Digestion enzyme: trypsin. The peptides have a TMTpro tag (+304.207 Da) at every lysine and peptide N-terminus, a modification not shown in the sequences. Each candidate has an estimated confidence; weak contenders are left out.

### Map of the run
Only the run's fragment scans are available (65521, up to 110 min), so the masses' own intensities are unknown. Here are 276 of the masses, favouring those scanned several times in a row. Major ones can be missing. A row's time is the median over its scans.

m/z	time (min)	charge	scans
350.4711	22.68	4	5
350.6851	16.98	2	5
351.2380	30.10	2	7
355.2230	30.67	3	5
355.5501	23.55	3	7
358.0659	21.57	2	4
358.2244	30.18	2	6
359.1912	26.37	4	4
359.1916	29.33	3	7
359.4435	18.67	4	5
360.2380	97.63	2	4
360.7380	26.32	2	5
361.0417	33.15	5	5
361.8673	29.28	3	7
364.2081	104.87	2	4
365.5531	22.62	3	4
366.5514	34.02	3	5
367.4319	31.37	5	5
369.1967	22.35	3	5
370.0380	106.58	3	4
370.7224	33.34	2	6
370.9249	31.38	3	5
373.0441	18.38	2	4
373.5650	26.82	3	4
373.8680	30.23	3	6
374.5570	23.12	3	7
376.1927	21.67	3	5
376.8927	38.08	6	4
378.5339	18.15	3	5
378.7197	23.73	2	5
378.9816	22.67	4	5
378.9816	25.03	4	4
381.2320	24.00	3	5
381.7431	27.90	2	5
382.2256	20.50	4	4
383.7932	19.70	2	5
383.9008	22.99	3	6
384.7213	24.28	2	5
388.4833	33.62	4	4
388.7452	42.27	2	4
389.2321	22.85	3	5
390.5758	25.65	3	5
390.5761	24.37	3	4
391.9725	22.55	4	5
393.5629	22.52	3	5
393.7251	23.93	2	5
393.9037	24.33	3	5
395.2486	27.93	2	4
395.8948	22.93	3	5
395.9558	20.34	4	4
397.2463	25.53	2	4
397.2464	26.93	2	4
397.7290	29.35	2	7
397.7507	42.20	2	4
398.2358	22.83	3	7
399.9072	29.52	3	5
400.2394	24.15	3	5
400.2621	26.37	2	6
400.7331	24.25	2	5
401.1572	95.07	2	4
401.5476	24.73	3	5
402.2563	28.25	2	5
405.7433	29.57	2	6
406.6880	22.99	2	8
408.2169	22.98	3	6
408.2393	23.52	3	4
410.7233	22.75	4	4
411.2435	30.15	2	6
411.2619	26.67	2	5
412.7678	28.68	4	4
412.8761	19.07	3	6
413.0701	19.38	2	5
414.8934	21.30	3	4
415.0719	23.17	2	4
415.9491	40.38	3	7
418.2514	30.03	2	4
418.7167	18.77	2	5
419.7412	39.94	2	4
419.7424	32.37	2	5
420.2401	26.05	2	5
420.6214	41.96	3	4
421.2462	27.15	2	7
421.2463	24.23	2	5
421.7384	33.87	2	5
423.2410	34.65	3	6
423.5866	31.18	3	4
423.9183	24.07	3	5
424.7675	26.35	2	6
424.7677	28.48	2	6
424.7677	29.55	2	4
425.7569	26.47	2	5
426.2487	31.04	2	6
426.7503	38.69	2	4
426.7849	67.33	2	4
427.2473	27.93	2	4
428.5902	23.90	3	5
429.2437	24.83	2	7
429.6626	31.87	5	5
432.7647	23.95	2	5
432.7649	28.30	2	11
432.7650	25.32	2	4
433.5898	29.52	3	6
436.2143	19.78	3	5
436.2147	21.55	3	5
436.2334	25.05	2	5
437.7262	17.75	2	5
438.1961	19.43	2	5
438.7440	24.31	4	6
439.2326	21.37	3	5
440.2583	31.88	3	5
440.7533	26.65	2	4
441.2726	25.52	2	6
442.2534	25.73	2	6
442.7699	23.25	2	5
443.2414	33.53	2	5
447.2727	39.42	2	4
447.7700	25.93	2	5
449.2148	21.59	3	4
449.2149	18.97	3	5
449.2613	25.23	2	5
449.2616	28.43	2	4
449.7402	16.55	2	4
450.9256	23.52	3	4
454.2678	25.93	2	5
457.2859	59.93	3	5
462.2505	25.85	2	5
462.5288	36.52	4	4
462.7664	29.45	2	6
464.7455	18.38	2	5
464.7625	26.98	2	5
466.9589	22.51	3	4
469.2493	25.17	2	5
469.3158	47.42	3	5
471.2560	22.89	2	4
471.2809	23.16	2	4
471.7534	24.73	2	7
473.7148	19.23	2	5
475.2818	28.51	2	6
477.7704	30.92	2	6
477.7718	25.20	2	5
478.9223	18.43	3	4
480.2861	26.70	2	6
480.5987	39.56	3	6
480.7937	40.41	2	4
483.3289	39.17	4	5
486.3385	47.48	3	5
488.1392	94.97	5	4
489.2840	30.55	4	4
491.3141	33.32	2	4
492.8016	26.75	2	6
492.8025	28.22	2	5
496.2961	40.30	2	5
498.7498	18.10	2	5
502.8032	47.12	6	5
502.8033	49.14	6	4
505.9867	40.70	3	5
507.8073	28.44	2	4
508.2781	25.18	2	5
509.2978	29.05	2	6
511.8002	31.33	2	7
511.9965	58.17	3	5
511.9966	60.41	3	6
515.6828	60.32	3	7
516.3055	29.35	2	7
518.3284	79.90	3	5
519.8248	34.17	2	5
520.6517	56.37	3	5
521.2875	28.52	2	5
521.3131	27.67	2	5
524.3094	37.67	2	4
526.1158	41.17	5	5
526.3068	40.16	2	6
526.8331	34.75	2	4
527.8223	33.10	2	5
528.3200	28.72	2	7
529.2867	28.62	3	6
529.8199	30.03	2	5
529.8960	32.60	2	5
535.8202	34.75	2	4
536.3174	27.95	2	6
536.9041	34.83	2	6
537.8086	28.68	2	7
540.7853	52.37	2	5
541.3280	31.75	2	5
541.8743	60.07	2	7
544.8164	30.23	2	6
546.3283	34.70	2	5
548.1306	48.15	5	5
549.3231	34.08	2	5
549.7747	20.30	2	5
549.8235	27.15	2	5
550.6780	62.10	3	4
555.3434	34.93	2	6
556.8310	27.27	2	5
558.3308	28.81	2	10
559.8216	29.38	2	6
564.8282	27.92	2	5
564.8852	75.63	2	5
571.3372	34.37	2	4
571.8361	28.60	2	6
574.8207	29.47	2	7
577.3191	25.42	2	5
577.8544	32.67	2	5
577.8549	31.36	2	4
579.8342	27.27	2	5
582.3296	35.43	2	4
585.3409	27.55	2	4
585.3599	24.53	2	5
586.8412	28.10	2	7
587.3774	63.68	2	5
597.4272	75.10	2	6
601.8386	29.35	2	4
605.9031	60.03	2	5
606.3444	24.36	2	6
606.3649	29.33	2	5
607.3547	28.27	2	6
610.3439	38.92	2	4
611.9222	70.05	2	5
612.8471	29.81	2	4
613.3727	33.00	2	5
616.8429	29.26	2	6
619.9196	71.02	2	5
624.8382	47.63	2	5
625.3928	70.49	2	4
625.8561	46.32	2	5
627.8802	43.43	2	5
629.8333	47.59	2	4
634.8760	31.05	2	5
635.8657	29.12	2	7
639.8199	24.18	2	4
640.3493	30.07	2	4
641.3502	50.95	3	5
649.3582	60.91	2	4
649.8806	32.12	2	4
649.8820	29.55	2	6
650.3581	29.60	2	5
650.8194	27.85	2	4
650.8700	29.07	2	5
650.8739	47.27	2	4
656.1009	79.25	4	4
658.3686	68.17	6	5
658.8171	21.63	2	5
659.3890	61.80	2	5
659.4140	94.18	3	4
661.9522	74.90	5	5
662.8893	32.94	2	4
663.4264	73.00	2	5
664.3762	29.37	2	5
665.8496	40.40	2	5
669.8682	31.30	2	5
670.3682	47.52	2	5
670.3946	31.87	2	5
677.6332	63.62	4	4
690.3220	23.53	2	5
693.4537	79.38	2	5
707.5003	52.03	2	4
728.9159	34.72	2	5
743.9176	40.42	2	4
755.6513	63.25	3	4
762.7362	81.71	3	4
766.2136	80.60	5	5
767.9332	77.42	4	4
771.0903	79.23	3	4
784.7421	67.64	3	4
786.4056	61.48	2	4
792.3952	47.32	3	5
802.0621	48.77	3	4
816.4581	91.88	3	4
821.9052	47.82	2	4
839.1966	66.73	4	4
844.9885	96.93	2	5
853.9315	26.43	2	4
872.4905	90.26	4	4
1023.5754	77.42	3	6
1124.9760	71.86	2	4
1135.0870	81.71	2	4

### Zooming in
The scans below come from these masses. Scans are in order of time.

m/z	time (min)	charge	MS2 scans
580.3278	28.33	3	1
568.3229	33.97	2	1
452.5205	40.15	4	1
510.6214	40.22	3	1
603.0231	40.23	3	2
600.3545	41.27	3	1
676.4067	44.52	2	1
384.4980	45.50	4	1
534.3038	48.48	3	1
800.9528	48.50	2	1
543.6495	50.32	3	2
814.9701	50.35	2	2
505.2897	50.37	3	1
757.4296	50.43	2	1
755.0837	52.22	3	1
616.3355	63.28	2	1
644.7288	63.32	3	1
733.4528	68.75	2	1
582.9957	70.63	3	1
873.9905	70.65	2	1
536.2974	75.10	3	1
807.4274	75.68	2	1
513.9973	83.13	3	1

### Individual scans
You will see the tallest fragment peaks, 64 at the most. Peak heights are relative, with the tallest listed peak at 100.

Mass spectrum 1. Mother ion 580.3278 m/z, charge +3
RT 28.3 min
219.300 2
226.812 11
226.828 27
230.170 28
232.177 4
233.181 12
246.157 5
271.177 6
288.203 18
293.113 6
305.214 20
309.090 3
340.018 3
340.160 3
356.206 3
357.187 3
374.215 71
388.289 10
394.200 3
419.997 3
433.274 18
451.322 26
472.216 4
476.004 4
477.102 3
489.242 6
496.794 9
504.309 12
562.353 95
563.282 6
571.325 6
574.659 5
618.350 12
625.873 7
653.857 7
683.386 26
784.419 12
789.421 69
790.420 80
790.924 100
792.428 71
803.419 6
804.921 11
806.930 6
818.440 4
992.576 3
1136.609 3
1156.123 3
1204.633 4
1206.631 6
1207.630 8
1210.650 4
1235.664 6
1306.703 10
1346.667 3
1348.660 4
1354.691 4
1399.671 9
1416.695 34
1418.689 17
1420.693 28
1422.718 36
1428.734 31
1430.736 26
Ions assigned: 246.16 [y(2)], 374.22 [y(3)], 489.24 [y(4)], 992.58 [y(6)], 496.79 [y(6)^2+], 1235.66 [y(8)], 1306.70 [y(9)], 653.86 [y(9)^2+], 433.27 [b(1)], 504.31 [b(2)], 618.35 [b(3)], 818.44 [b(5)], 625.87 [b(6)^2+], 683.39 [b(7)^2+], 356.21 [y(3)-H2O], 357.19 [y(3)-NH3], 472.22 [y(4)-NH3], 574.66 [p-NH3^3+], 305.21 [whole tag]
Interpretation: QANEAKDQAR (confident)

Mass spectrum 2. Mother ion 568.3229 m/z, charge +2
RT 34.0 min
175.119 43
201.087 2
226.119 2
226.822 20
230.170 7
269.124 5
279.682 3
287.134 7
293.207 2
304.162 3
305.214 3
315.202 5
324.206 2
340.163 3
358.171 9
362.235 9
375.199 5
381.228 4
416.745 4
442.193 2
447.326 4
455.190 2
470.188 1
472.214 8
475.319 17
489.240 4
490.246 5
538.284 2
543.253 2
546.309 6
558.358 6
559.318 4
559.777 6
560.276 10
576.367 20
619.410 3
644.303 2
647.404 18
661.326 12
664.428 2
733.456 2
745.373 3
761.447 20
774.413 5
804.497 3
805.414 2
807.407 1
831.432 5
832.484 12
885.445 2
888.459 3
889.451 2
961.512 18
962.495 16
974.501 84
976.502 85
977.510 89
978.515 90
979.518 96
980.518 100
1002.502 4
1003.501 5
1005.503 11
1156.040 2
Ions assigned: 175.12 [y(1)], 304.16 [y(2)], 375.20 [y(3)], 489.24 [y(4)], 560.28 [y(5)], 661.33 [y(6)], 774.41 [y(7)], 362.24 [b(1)], 475.32 [b(2)], 576.37 [b(3)], 647.40 [b(4)], 761.45 [b(5)], 832.48 [b(6)], 287.13 [y(2)-NH3], 358.17 [y(3)-NH3], 472.21 [y(4)-NH3], 543.25 [y(5)-NH3], 644.30 [y(6)-NH3], 558.36 [b(3)-H2O], 447.33 [a(2)], 619.41 [a(4)], 733.46 [a(5)], 559.32 [p-H2O^2+], 305.21 [whole tag]
Interpretation: GITANAER (confident)

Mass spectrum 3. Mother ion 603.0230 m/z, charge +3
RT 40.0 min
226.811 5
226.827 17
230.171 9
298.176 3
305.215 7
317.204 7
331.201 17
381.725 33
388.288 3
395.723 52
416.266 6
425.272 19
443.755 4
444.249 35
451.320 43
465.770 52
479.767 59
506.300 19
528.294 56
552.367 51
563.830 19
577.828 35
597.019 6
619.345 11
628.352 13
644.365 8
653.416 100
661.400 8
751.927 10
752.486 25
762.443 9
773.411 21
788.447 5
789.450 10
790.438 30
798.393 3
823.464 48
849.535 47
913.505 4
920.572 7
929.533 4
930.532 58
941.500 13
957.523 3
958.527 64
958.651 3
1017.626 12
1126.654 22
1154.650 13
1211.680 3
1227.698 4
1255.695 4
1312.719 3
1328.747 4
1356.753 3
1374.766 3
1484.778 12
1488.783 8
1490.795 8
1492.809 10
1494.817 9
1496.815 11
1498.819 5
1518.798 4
Ions assigned: 451.32 [y(1)], 552.37 [y(2)], 653.42 [y(3)], 752.49 [y(4)], 849.54 [y(5)], 425.27 [y(5)^2+], 920.57 [y(6)], 1017.63 [y(7)], 661.40 [b(3)], 331.20 [b(3)^2+], 790.44 [b(4)], 395.72 [b(4)^2+], 444.25 [b(5)^2+], 958.53 [b(6)], 479.77 [b(6)^2+], 528.29 [b(7)^2+], 1154.65 [b(8)], 577.83 [b(8)^2+], 1255.70 [b(9)], 628.35 [b(9)^2+], 1356.75 [b(10)], 416.27 [y(5)-H2O^2+], 1328.75 [y(10)-H2O], 644.37 [b(3)-NH3], 773.41 [b(4)-NH3], 941.50 [b(6)-NH3], 619.35 [b(9)-H2O^2+], 762.44 [a(4)], 930.53 [a(6)], 1126.65 [a(8)], 1227.70 [a(9)], 597.02 [p-H2O^3+], 298.18 [int. PVT], 305.22 [whole tag]
Interpretation: RAEEPAPVTTK (confident)

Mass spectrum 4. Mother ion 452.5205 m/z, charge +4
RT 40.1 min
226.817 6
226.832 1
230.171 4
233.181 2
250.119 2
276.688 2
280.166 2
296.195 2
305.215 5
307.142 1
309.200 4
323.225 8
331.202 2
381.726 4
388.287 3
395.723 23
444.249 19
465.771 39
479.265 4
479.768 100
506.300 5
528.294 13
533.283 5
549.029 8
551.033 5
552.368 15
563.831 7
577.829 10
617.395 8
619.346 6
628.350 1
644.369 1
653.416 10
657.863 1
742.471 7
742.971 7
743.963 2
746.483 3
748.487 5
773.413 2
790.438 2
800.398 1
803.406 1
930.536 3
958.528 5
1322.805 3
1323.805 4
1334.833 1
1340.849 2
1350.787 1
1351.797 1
Same neutral mass as scan 3, at another charge and at about the same time. Recurring here: scan 3's b(5)^2+, b(6), b(6)^2+, b(7)^2+, b(8)^2+, b(9)^2+, y(2) and y(3).
Ions assigned: 552.37 [y(2)], 276.69 [y(2)^2+], 653.42 [y(3)], 331.20 [b(3)^2+], 790.44 [b(4)], 395.72 [b(4)^2+], 444.25 [b(5)^2+], 958.53 [b(6)], 479.77 [b(6)^2+], 528.29 [b(7)^2+], 577.83 [b(8)^2+], 628.35 [b(9)^2+], 644.37 [b(3)-NH3], 773.41 [b(4)-NH3], 619.35 [b(9)-H2O^2+], 930.54 [a(6)], 305.22 [whole tag]
Interpretation: RAEEPAPVTTK (confident)

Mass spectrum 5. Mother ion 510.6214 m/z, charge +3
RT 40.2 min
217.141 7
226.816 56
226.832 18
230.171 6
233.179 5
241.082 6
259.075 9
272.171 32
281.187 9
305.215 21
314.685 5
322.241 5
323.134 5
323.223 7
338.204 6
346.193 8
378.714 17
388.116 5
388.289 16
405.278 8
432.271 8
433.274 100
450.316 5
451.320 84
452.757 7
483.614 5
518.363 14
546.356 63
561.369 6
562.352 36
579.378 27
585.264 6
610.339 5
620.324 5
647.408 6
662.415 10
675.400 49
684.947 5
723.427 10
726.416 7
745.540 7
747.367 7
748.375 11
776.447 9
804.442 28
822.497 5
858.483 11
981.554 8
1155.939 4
Ions assigned: 451.32 [y(1)], 579.38 [y(2)], 726.42 [y(3)], 433.27 [b(1)], 546.36 [b(2)], 675.40 [b(3)], 804.44 [b(4)], 561.37 [y(2)-H2O], 562.35 [y(2)-NH3], 662.42 [y(3)-CH4SO], 405.28 [a(1)], 518.36 [a(2)], 647.41 [a(3)], 776.45 [a(4)], 305.22 [whole tag]
Interpretation: QIEEM[Oxidation]QK (confident)

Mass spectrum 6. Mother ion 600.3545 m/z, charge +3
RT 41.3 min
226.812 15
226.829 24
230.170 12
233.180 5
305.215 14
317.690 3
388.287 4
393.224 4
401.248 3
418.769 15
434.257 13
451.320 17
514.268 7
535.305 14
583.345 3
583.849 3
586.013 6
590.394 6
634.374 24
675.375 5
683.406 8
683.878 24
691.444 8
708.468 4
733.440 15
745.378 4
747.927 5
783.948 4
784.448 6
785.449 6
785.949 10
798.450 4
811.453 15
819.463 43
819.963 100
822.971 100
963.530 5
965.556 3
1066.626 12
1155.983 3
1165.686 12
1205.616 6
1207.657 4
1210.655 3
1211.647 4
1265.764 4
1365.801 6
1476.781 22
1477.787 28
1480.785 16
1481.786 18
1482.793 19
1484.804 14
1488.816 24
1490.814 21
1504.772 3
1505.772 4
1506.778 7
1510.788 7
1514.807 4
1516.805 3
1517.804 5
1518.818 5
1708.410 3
Ions assigned: 451.32 [y(1)], 708.47 [y(3)], 418.77 [y(4)^2+], 1066.63 [y(6)], 1165.69 [y(7)], 583.35 [y(7)^2+], 1365.80 [y(9)], 683.41 [y(9)^2+], 434.26 [b(1)], 535.31 [b(2)], 634.37 [b(3)], 733.44 [b(4)], 963.53 [b(6)], 590.39 [y(2)-NH3], 691.44 [y(3)-NH3], 305.22 [whole tag], 583.85 [y(7)^2+ iso1]
Interpretation: ETVVTEQTRK (confident)

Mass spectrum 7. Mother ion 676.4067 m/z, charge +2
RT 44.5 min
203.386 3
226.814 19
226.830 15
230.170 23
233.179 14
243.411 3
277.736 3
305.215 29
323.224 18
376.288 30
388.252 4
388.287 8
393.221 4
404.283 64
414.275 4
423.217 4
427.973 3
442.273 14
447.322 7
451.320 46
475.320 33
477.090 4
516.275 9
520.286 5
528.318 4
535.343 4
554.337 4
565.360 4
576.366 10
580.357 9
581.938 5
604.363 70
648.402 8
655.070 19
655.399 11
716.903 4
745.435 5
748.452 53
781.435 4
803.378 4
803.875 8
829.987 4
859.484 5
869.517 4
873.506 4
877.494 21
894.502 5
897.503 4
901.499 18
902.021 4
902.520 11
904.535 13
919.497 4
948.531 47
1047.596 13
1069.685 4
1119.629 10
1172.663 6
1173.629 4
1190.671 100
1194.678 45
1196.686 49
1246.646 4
Ions assigned: 451.32 [y(1)], 580.36 [y(2)], 748.45 [y(4)], 877.49 [y(5)], 948.53 [y(6)], 404.28 [b(1)], 475.32 [b(2)], 604.36 [b(3)], 901.50 [b(6)], 859.48 [y(5)-H2O], 376.29 [a(1)], 447.32 [a(2)], 576.37 [a(3)], 873.51 [a(6)], 305.22 [whole tag]
Interpretation: VAEAPEK (probable)

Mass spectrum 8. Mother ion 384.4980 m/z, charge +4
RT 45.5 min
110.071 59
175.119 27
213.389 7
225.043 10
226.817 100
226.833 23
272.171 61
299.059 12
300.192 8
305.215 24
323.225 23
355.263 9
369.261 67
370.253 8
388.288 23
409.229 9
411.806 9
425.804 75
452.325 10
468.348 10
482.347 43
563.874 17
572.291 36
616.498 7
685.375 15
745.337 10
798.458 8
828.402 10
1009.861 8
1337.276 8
Ions assigned: 175.12 [y(1)], 272.17 [y(2)], 409.23 [y(3)], 572.29 [y(4)], 685.38 [y(5)], 798.46 [y(6)], 369.26 [b(1)^2+], 425.80 [b(2)^2+], 482.35 [b(3)^2+], 563.87 [b(4)^2+], 110.07 [immonium H], 305.22 [whole tag]
Interpretation: KLLYHPR (confident)

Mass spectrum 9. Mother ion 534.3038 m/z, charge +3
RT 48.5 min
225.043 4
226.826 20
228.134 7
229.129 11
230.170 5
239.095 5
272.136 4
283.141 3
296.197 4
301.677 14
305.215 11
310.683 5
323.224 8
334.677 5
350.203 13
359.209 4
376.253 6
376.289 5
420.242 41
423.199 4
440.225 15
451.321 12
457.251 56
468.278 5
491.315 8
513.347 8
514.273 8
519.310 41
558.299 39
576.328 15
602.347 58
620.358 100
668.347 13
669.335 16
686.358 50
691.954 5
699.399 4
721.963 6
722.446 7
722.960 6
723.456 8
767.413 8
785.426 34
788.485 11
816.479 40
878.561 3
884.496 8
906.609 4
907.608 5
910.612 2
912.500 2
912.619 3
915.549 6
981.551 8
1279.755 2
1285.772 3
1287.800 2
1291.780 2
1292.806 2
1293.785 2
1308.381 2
Ions assigned: 457.25 [y(4)], 229.13 [y(4)^2+], 558.30 [y(5)], 686.36 [y(6)], 785.43 [y(7)], 884.50 [y(8)], 981.55 [y(9)], 420.24 [b(1)], 519.31 [b(2)], 620.36 [b(3)], 816.48 [b(5)], 915.55 [b(6)], 272.14 [y(2)-NH3], 440.23 [y(4)-NH3], 668.35 [y(6)-H2O], 669.34 [y(6)-NH3], 334.68 [y(6)-H2O^2+], 767.41 [y(7)-H2O], 602.35 [b(3)-H2O], 699.40 [b(4)-H2O], 491.32 [a(2)], 788.49 [a(5)], 228.13 [int. VQ], 283.14 [int. PAN], 296.20 [int. PVV], 305.22 [whole tag]
Interpretation: DVTPVVQTPANR (confident)

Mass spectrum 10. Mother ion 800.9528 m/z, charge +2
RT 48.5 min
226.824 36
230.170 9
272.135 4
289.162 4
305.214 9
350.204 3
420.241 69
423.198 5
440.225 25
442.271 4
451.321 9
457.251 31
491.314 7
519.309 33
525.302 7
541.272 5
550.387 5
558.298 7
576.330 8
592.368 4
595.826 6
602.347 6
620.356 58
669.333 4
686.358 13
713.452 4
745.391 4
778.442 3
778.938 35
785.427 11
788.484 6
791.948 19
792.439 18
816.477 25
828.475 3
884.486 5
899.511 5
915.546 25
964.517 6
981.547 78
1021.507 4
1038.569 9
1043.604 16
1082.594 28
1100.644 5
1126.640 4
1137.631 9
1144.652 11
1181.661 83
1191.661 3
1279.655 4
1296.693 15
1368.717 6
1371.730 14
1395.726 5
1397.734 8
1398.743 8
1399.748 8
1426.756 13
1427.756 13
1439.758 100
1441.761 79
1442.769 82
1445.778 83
The same neutral mass as scan 9, in a different charge state and at about the same time. The peaks in common include that scan's b(5), b(6), y(4), y(5), y(6), y(7), y(8) and y(9).
Ions assigned: 289.16 [y(2)], 457.25 [y(4)], 558.30 [y(5)], 686.36 [y(6)], 785.43 [y(7)], 884.49 [y(8)], 981.55 [y(9)], 1082.59 [y(10)], 1181.66 [y(11)], 420.24 [b(1)], 519.31 [b(2)], 620.36 [b(3)], 816.48 [b(5)], 915.55 [b(6)], 1043.60 [b(7)], 1144.65 [b(8)], 272.14 [y(2)-NH3], 440.23 [y(4)-NH3], 541.27 [y(5)-NH3], 669.33 [y(6)-NH3], 964.52 [y(9)-NH3], 602.35 [b(3)-H2O], 1126.64 [b(8)-H2O], 491.31 [a(2)], 592.37 [a(3)], 788.48 [a(5)], 791.95 [p-H2O^2+], 792.44 [p-NH3^2+], 525.30 [int. PVVQT], 305.21 [whole tag]
Interpretation: DVTPVVQTPANR (confident)

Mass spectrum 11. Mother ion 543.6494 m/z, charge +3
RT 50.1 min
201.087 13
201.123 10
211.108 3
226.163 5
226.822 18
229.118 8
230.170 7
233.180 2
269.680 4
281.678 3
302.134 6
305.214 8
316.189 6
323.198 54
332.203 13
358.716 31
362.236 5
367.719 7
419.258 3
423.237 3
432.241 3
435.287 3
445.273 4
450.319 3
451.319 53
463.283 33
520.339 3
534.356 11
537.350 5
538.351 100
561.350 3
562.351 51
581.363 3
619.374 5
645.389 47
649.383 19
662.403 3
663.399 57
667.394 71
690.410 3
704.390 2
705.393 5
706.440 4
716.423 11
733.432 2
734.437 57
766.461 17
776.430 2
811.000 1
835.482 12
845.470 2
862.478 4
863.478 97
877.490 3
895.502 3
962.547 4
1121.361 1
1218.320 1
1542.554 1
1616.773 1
Ions assigned: 451.32 [y(1)], 226.16 [y(1)^2+], 538.35 [y(2)], 269.68 [y(2)^2+], 667.39 [y(3)], 766.46 [y(4)], 895.50 [y(5)], 423.24 [y(9)^3+], 362.24 [b(1)], 463.28 [b(2)], 562.35 [b(3)], 663.40 [b(4)], 734.44 [b(5)], 863.48 [b(6)], 962.55 [b(7)], 520.34 [y(2)-H2O], 649.38 [y(3)-H2O], 877.49 [y(5)-H2O], 445.27 [b(2)-H2O], 645.39 [b(4)-H2O], 716.42 [b(5)-H2O], 845.47 [b(6)-H2O], 435.29 [a(2)], 534.36 [a(3)], 706.44 [a(5)], 835.48 [a(6)], 201.09 [int. AE], 201.12 [int. TV], 211.11 [int. EV-H2O], 229.12 [int. EV], 302.13 [int. TAE], 305.21 [whole tag]
Interpretation: GTVTAEVESK (confident)

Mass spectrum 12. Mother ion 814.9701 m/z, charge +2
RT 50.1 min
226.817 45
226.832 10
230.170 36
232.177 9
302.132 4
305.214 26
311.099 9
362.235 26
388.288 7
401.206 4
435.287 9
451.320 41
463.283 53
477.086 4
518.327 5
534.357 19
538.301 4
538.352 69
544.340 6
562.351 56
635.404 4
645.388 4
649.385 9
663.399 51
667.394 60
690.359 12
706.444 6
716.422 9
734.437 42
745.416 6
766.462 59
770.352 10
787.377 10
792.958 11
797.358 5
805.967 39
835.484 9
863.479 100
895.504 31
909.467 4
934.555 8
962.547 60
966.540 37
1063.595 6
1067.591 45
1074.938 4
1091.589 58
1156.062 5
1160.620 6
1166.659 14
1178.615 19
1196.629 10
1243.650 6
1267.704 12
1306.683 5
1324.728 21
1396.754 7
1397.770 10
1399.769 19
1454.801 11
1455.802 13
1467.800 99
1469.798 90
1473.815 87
Same neutral mass as scan 11, in a different charge state and at about the same time. The peaks in common include that scan's b(5), b(6), b(7), y(1), y(2), y(3), y(4) and y(5).
Ions assigned: 451.32 [y(1)], 538.35 [y(2)], 667.39 [y(3)], 766.46 [y(4)], 895.50 [y(5)], 966.54 [y(6)], 1067.59 [y(7)], 1166.66 [y(8)], 1267.70 [y(9)], 362.24 [b(1)], 463.28 [b(2)], 562.35 [b(3)], 663.40 [b(4)], 734.44 [b(5)], 863.48 [b(6)], 962.55 [b(7)], 1091.59 [b(8)], 1178.62 [b(9)], 649.39 [y(3)-H2O], 544.34 [b(3)-H2O], 645.39 [b(4)-H2O], 716.42 [b(5)-H2O], 1160.62 [b(9)-H2O], 435.29 [a(2)], 534.36 [a(3)], 635.40 [a(4)], 706.44 [a(5)], 835.48 [a(6)], 934.56 [a(7)], 1063.60 [a(8)], 805.97 [p-H2O^2+], 302.13 [int. TAE], 401.21 [int. VTAE], 305.21 [whole tag]
Interpretation: GTVTAEVESK (confident)

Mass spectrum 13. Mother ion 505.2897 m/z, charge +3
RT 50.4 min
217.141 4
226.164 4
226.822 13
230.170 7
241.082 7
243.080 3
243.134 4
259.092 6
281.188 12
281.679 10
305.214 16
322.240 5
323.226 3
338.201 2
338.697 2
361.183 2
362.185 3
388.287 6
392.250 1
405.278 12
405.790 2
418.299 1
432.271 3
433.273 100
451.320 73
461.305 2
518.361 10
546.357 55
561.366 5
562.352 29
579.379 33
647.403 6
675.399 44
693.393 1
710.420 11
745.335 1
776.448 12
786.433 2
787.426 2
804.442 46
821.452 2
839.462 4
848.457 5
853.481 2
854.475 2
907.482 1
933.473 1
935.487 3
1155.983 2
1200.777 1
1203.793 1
Against scan 5, the neutral mass is about 16.00 Da lighter. Shared peaks include scan 5's b(1), b(2), b(3), b(4), y(1) and y(2). Shifted by that mass: scan 5's y(3) to 710.42.
Ions assigned: 451.32 [y(1)], 226.16 [y(1)^2+], 579.38 [y(2)], 710.42 [y(3)], 839.46 [y(4)], 433.27 [b(1)], 546.36 [b(2)], 675.40 [b(3)], 804.44 [b(4)], 935.49 [b(5)], 561.37 [y(2)-H2O], 562.35 [y(2)-NH3], 281.68 [y(2)-NH3^2+], 693.39 [y(3)-NH3], 821.45 [y(4)-H2O], 786.43 [b(4)-H2O], 405.28 [a(1)], 518.36 [a(2)], 647.40 [a(3)], 776.45 [a(4)], 907.48 [a(5)], 241.08 [int. EE-H2O], 243.13 [int. IE], 259.09 [int. EE], 305.21 [whole tag]
Interpretation: QIEEMQK (confident)

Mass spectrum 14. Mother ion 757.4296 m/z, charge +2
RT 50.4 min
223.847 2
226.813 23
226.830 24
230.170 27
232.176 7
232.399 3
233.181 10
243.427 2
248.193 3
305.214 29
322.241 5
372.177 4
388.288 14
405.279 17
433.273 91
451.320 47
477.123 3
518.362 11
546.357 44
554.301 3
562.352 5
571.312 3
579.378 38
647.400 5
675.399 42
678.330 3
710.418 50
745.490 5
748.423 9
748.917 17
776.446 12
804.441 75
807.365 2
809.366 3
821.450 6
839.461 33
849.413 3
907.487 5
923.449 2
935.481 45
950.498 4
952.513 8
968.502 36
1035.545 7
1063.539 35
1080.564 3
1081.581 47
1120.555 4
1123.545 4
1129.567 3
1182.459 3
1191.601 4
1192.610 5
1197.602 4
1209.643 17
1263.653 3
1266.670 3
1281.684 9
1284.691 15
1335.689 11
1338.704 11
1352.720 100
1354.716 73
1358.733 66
Same neutral mass as scan 13, in a different charge state and at about the same time. Recurring here: that scan's b(2), b(3), b(4), b(5), y(1), y(2), y(3) and y(4).
Ions assigned: 451.32 [y(1)], 579.38 [y(2)], 710.42 [y(3)], 839.46 [y(4)], 968.50 [y(5)], 1081.58 [y(6)], 433.27 [b(1)], 546.36 [b(2)], 675.40 [b(3)], 804.44 [b(4)], 935.48 [b(5)], 1063.54 [b(6)], 562.35 [y(2)-NH3], 821.45 [y(4)-H2O], 950.50 [y(5)-H2O], 405.28 [a(1)], 518.36 [a(2)], 647.40 [a(3)], 776.45 [a(4)], 907.49 [a(5)], 1035.55 [a(6)], 748.42 [p-H2O^2+], 748.92 [p-NH3^2+], 372.18 [int. IEE], 305.21 [whole tag]
Interpretation: QIEEMQK (confident)

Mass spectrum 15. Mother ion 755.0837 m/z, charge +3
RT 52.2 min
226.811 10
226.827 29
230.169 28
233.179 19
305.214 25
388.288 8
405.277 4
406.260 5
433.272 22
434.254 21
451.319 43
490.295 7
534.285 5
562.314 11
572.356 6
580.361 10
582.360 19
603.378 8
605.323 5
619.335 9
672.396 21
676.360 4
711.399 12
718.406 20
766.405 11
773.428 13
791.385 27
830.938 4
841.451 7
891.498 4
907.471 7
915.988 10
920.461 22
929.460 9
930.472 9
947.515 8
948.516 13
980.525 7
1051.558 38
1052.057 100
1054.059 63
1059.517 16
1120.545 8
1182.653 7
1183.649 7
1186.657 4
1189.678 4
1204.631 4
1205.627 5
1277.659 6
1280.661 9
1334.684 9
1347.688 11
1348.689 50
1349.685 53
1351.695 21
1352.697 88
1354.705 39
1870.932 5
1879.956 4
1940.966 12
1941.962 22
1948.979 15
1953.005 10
Ions assigned: 451.32 [y(1)], 582.36 [y(2)], 711.40 [y(3)], 572.36 [y(4)^2+], 672.40 [y(6)^2+], 773.43 [y(8)^2+], 830.94 [y(9)^2+], 915.99 [y(11)^2+], 433.27 [b(1)], 490.30 [b(2)], 603.38 [b(3)], 718.41 [b(4)], 920.46 [b(6)], 1120.55 [b(8)], 841.45 [b(10)^2+], 907.47 [y(11)-NH3^2+], 405.28 [a(1)], 305.21 [whole tag]
Interpretation: QGLDSDAEKEMK (confident)

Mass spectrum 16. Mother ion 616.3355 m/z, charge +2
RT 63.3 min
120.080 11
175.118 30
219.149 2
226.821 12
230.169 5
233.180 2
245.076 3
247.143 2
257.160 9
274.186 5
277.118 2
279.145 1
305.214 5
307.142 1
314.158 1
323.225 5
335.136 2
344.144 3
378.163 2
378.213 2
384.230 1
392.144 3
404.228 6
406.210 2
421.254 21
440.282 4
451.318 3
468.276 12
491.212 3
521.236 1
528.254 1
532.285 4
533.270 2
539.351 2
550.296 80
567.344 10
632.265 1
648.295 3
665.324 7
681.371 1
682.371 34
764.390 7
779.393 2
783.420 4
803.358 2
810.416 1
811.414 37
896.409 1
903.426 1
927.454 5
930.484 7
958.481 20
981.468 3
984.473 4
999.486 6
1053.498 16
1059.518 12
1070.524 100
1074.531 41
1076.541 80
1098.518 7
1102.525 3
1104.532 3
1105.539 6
Ions assigned: 175.12 [y(1)], 274.19 [y(2)], 421.25 [y(3)], 550.30 [y(4)], 665.32 [y(5)], 764.39 [y(6)], 468.28 [b(1)], 567.34 [b(2)], 682.37 [b(3)], 811.41 [b(4)], 958.48 [b(5)], 257.16 [y(2)-NH3], 404.23 [y(3)-NH3], 532.29 [y(4)-H2O], 533.27 [y(4)-NH3], 648.30 [y(5)-NH3], 440.28 [a(1)], 539.35 [a(2)], 783.42 [a(4)], 930.48 [a(5)], 219.15 [int. FV-CO], 245.08 [int. DE], 247.14 [int. FV], 277.12 [int. EF], 344.14 [int. VDE], 392.14 [int. DEF], 491.21 [int. VDEF], 120.08 [immonium F], 305.21 [whole tag]
Interpretation: YVDEFVR (confident)

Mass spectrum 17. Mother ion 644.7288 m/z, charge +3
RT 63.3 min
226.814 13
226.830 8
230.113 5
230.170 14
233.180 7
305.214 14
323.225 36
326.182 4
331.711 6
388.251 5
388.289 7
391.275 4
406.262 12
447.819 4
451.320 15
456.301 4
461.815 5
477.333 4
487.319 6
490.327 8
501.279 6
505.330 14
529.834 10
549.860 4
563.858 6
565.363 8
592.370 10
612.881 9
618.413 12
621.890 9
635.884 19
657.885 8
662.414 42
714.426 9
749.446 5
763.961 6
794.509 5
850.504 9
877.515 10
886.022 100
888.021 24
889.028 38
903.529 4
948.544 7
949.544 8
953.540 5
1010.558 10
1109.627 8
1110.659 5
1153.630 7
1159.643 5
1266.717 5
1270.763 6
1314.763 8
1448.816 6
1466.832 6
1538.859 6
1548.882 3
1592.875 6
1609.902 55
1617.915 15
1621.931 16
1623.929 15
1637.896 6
Ions assigned: -
Interpretation: not identified

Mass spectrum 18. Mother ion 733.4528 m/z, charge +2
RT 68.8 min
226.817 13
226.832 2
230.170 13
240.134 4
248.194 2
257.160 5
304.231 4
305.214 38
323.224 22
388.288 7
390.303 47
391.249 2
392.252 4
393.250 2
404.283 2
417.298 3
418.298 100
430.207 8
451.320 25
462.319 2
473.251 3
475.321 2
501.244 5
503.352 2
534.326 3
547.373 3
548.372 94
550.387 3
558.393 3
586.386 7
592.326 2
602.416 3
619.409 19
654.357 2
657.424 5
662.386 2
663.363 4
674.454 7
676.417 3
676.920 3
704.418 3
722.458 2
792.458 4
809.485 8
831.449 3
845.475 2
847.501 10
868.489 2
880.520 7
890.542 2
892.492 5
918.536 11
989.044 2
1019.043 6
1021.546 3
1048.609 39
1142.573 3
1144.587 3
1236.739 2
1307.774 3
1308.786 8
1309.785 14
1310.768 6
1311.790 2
Ions assigned: 451.32 [y(1)], 548.37 [y(2)], 619.41 [y(3)], 809.49 [y(4)], 880.52 [y(5)], 1048.61 [y(7)], 418.30 [b(1)], 586.39 [b(3)], 657.42 [b(4)], 847.50 [b(5)], 918.54 [b(6)], 792.46 [y(4)-NH3], 390.30 [a(1)], 558.39 [a(3)], 890.54 [a(6)], 240.13 [int. PAA], 430.21 [int. PAAW[Trp->Kynurenin]], 501.24 [int. PAAW[Trp->Kynurenin]A], 305.21 [whole tag]
Interpretation: IPAAW[Trp->Kynurenin]APK (probable)

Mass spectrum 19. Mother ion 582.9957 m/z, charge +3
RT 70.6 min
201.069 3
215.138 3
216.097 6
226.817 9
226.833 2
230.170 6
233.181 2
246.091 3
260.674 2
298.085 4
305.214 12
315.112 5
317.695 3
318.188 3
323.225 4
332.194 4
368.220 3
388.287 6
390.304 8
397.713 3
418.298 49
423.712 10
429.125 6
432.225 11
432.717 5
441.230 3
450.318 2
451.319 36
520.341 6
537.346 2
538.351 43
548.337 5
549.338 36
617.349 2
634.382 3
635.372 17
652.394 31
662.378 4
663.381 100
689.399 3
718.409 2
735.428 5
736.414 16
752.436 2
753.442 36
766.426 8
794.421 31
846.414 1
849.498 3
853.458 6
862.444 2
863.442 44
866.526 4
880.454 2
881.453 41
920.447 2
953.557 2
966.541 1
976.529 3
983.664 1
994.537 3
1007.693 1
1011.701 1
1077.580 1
Ions assigned: 451.32 [y(1)], 538.35 [y(2)], 652.39 [y(3)], 753.44 [y(4)], 866.53 [y(5)], 953.56 [y(6)], 418.30 [b(1)], 549.34 [b(2)], 663.38 [b(3)], 794.42 [b(4)], 881.45 [b(5)], 994.54 [b(6)], 520.34 [y(2)-H2O], 260.67 [y(2)-H2O^2+], 634.38 [y(3)-H2O], 635.37 [y(3)-NH3], 317.70 [y(3)-H2O^2+], 318.19 [y(3)-NH3^2+], 735.43 [y(4)-H2O], 736.41 [y(4)-NH3], 368.22 [y(4)-H2O^2+], 849.50 [y(5)-NH3], 863.44 [b(5)-H2O], 976.53 [b(6)-H2O], 1077.58 [b(7)-H2O], 390.30 [a(1)], 766.43 [a(4)], 853.46 [a(5)], 966.54 [a(6)], 215.14 [int. IT], 216.10 [int. TN], 246.09 [int. MN], 305.21 [whole tag]
Interpretation: LMNMSITNSK (confident)

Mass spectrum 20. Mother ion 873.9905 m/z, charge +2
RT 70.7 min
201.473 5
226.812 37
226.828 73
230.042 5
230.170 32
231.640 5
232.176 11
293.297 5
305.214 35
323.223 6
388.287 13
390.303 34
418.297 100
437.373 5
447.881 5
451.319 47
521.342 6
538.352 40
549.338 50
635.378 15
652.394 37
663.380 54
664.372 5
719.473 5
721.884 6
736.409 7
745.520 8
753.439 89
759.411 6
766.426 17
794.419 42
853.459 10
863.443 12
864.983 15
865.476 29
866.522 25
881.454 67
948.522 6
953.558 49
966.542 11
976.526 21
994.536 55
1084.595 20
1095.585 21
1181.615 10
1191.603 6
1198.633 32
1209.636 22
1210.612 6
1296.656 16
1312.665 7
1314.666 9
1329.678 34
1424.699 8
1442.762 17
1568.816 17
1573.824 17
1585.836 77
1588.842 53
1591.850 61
Same neutral mass as scan 19, in a different charge state and at about the same time. Recurring here: scan 19's b(5), b(6), y(1), y(2), y(3), y(4), y(5) and y(6).
Ions assigned: 451.32 [y(1)], 538.35 [y(2)], 652.39 [y(3)], 753.44 [y(4)], 866.52 [y(5)], 953.56 [y(6)], 1084.60 [y(7)], 1198.63 [y(8)], 1329.68 [y(9)], 418.30 [b(1)], 549.34 [b(2)], 663.38 [b(3)], 794.42 [b(4)], 881.45 [b(5)], 994.54 [b(6)], 1095.59 [b(7)], 1209.64 [b(8)], 1296.66 [b(9)], 736.41 [y(4)-NH3], 1181.62 [y(8)-NH3], 1312.67 [y(9)-NH3], 863.44 [b(5)-H2O], 976.53 [b(6)-H2O], 1191.60 [b(8)-H2O], 390.30 [a(1)], 521.34 [a(2)], 635.38 [a(3)], 766.43 [a(4)], 853.46 [a(5)], 966.54 [a(6)], 864.98 [p-H2O^2+], 865.48 [p-NH3^2+], 305.21 [whole tag]
Interpretation: LMNMSITNSK (confident)

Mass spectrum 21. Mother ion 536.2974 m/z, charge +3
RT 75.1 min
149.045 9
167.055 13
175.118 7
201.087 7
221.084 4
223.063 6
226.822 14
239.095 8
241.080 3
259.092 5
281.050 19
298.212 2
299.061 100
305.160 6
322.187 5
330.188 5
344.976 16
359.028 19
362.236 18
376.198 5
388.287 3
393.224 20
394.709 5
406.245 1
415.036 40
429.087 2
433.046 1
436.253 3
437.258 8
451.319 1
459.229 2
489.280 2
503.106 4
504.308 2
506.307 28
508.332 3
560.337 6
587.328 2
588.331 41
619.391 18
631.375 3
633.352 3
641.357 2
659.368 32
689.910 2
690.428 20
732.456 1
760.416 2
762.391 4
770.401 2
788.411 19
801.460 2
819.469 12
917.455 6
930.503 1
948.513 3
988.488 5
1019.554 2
Ions assigned: 175.12 [y(1)], 322.19 [y(2)], 393.22 [y(3)], 506.31 [y(4)], 619.39 [y(5)], 690.43 [y(6)], 819.47 [y(7)], 948.51 [y(8)], 1019.55 [y(9)], 362.24 [b(1)], 588.33 [b(3)], 659.37 [b(4)], 788.41 [b(5)], 917.46 [b(6)], 988.49 [b(7)], 305.16 [y(2)-NH3], 376.20 [y(3)-NH3], 489.28 [y(4)-NH3], 801.46 [y(7)-H2O], 930.50 [y(8)-H2O], 641.36 [b(4)-H2O], 770.40 [b(5)-H2O], 560.34 [a(3)], 631.38 [a(4)], 760.42 [a(5)], 201.09 [int. EA], 241.08 [int. EE-H2O], 259.09 [int. EE], 298.21 [int. ALI]
Interpretation: GPEAEEALIAFR (confident)

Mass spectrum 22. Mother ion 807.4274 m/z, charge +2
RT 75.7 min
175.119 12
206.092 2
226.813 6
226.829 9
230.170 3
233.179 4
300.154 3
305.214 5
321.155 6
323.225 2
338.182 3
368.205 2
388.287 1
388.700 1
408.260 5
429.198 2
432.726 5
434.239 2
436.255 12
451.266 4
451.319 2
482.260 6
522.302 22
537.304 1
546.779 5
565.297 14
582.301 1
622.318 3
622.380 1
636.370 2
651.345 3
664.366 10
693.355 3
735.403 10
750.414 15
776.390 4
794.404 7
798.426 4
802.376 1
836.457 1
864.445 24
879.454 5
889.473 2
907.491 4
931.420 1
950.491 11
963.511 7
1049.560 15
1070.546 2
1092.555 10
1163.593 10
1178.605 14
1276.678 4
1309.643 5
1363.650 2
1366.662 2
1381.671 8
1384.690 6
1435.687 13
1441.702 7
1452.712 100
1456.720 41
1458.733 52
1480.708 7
Ions assigned: 175.12 [y(1)], 338.18 [y(2)], 451.27 [y(3)], 522.30 [y(4)], 651.35 [y(5)], 750.41 [y(6)], 879.45 [y(7)], 950.49 [y(8)], 1049.56 [y(9)], 1178.61 [y(10)], 436.26 [b(1)], 565.30 [b(2)], 664.37 [b(3)], 735.40 [b(4)], 864.45 [b(5)], 963.51 [b(6)], 1092.56 [b(7)], 1163.59 [b(8)], 1276.68 [b(9)], 321.16 [y(2)-NH3], 434.24 [y(3)-NH3], 408.26 [a(1)], 537.30 [a(2)], 636.37 [a(3)], 798.43 [p-H2O^2+], 300.15 [int. EVA], 429.20 [int. EVAE], 305.21 [whole tag]
Interpretation: MEVAEVEALYR (confident)

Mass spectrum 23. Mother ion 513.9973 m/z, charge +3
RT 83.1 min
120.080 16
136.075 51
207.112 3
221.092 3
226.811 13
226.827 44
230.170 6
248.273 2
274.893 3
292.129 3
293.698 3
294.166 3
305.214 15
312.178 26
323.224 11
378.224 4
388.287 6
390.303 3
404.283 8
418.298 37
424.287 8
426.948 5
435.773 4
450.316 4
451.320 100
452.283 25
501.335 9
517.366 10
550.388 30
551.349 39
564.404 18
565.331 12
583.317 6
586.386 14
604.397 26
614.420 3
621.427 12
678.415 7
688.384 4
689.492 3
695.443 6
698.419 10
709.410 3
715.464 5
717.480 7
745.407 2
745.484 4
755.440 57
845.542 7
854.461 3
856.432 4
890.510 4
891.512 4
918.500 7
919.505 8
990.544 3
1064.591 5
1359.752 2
Ions assigned: 451.32 [y(1)], 564.40 [y(2)], 695.44 [y(3)], 404.28 [b(1)], 517.37 [b(2)], 604.40 [b(3)], 717.48 [b(4)], 845.54 [b(5)], 678.42 [y(3)-NH3], 586.39 [b(3)-H2O], 689.49 [a(4)], 305.21 [whole tag]
Interpretation: VISIQMLK (probable)

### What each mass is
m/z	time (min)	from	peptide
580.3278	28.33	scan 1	QANEAKDQAR
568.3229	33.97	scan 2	GITANAER
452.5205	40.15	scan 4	RAEEPAPVTTK
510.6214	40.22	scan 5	QIEEM[Oxidation]QK
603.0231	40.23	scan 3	RAEEPAPVTTK
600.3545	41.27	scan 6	ETVVTEQTRK
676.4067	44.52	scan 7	VAEAPEK
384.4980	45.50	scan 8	KLLYHPR
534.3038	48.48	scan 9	DVTPVVQTPANR
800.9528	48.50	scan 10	DVTPVVQTPANR
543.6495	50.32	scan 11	GTVTAEVESK
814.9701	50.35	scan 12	GTVTAEVESK
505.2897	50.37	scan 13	QIEEMQK
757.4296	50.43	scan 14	QIEEMQK
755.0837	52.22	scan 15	QGLDSDAEKEMK
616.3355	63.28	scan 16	YVDEFVR
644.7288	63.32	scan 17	unassigned
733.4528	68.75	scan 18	IPAAW[Trp->Kynurenin]APK
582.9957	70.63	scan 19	LMNMSITNSK
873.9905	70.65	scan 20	LMNMSITNSK
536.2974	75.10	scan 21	GPEAEEALIAFR
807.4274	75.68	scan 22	MEVAEVEALYR
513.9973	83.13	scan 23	VISIQMLK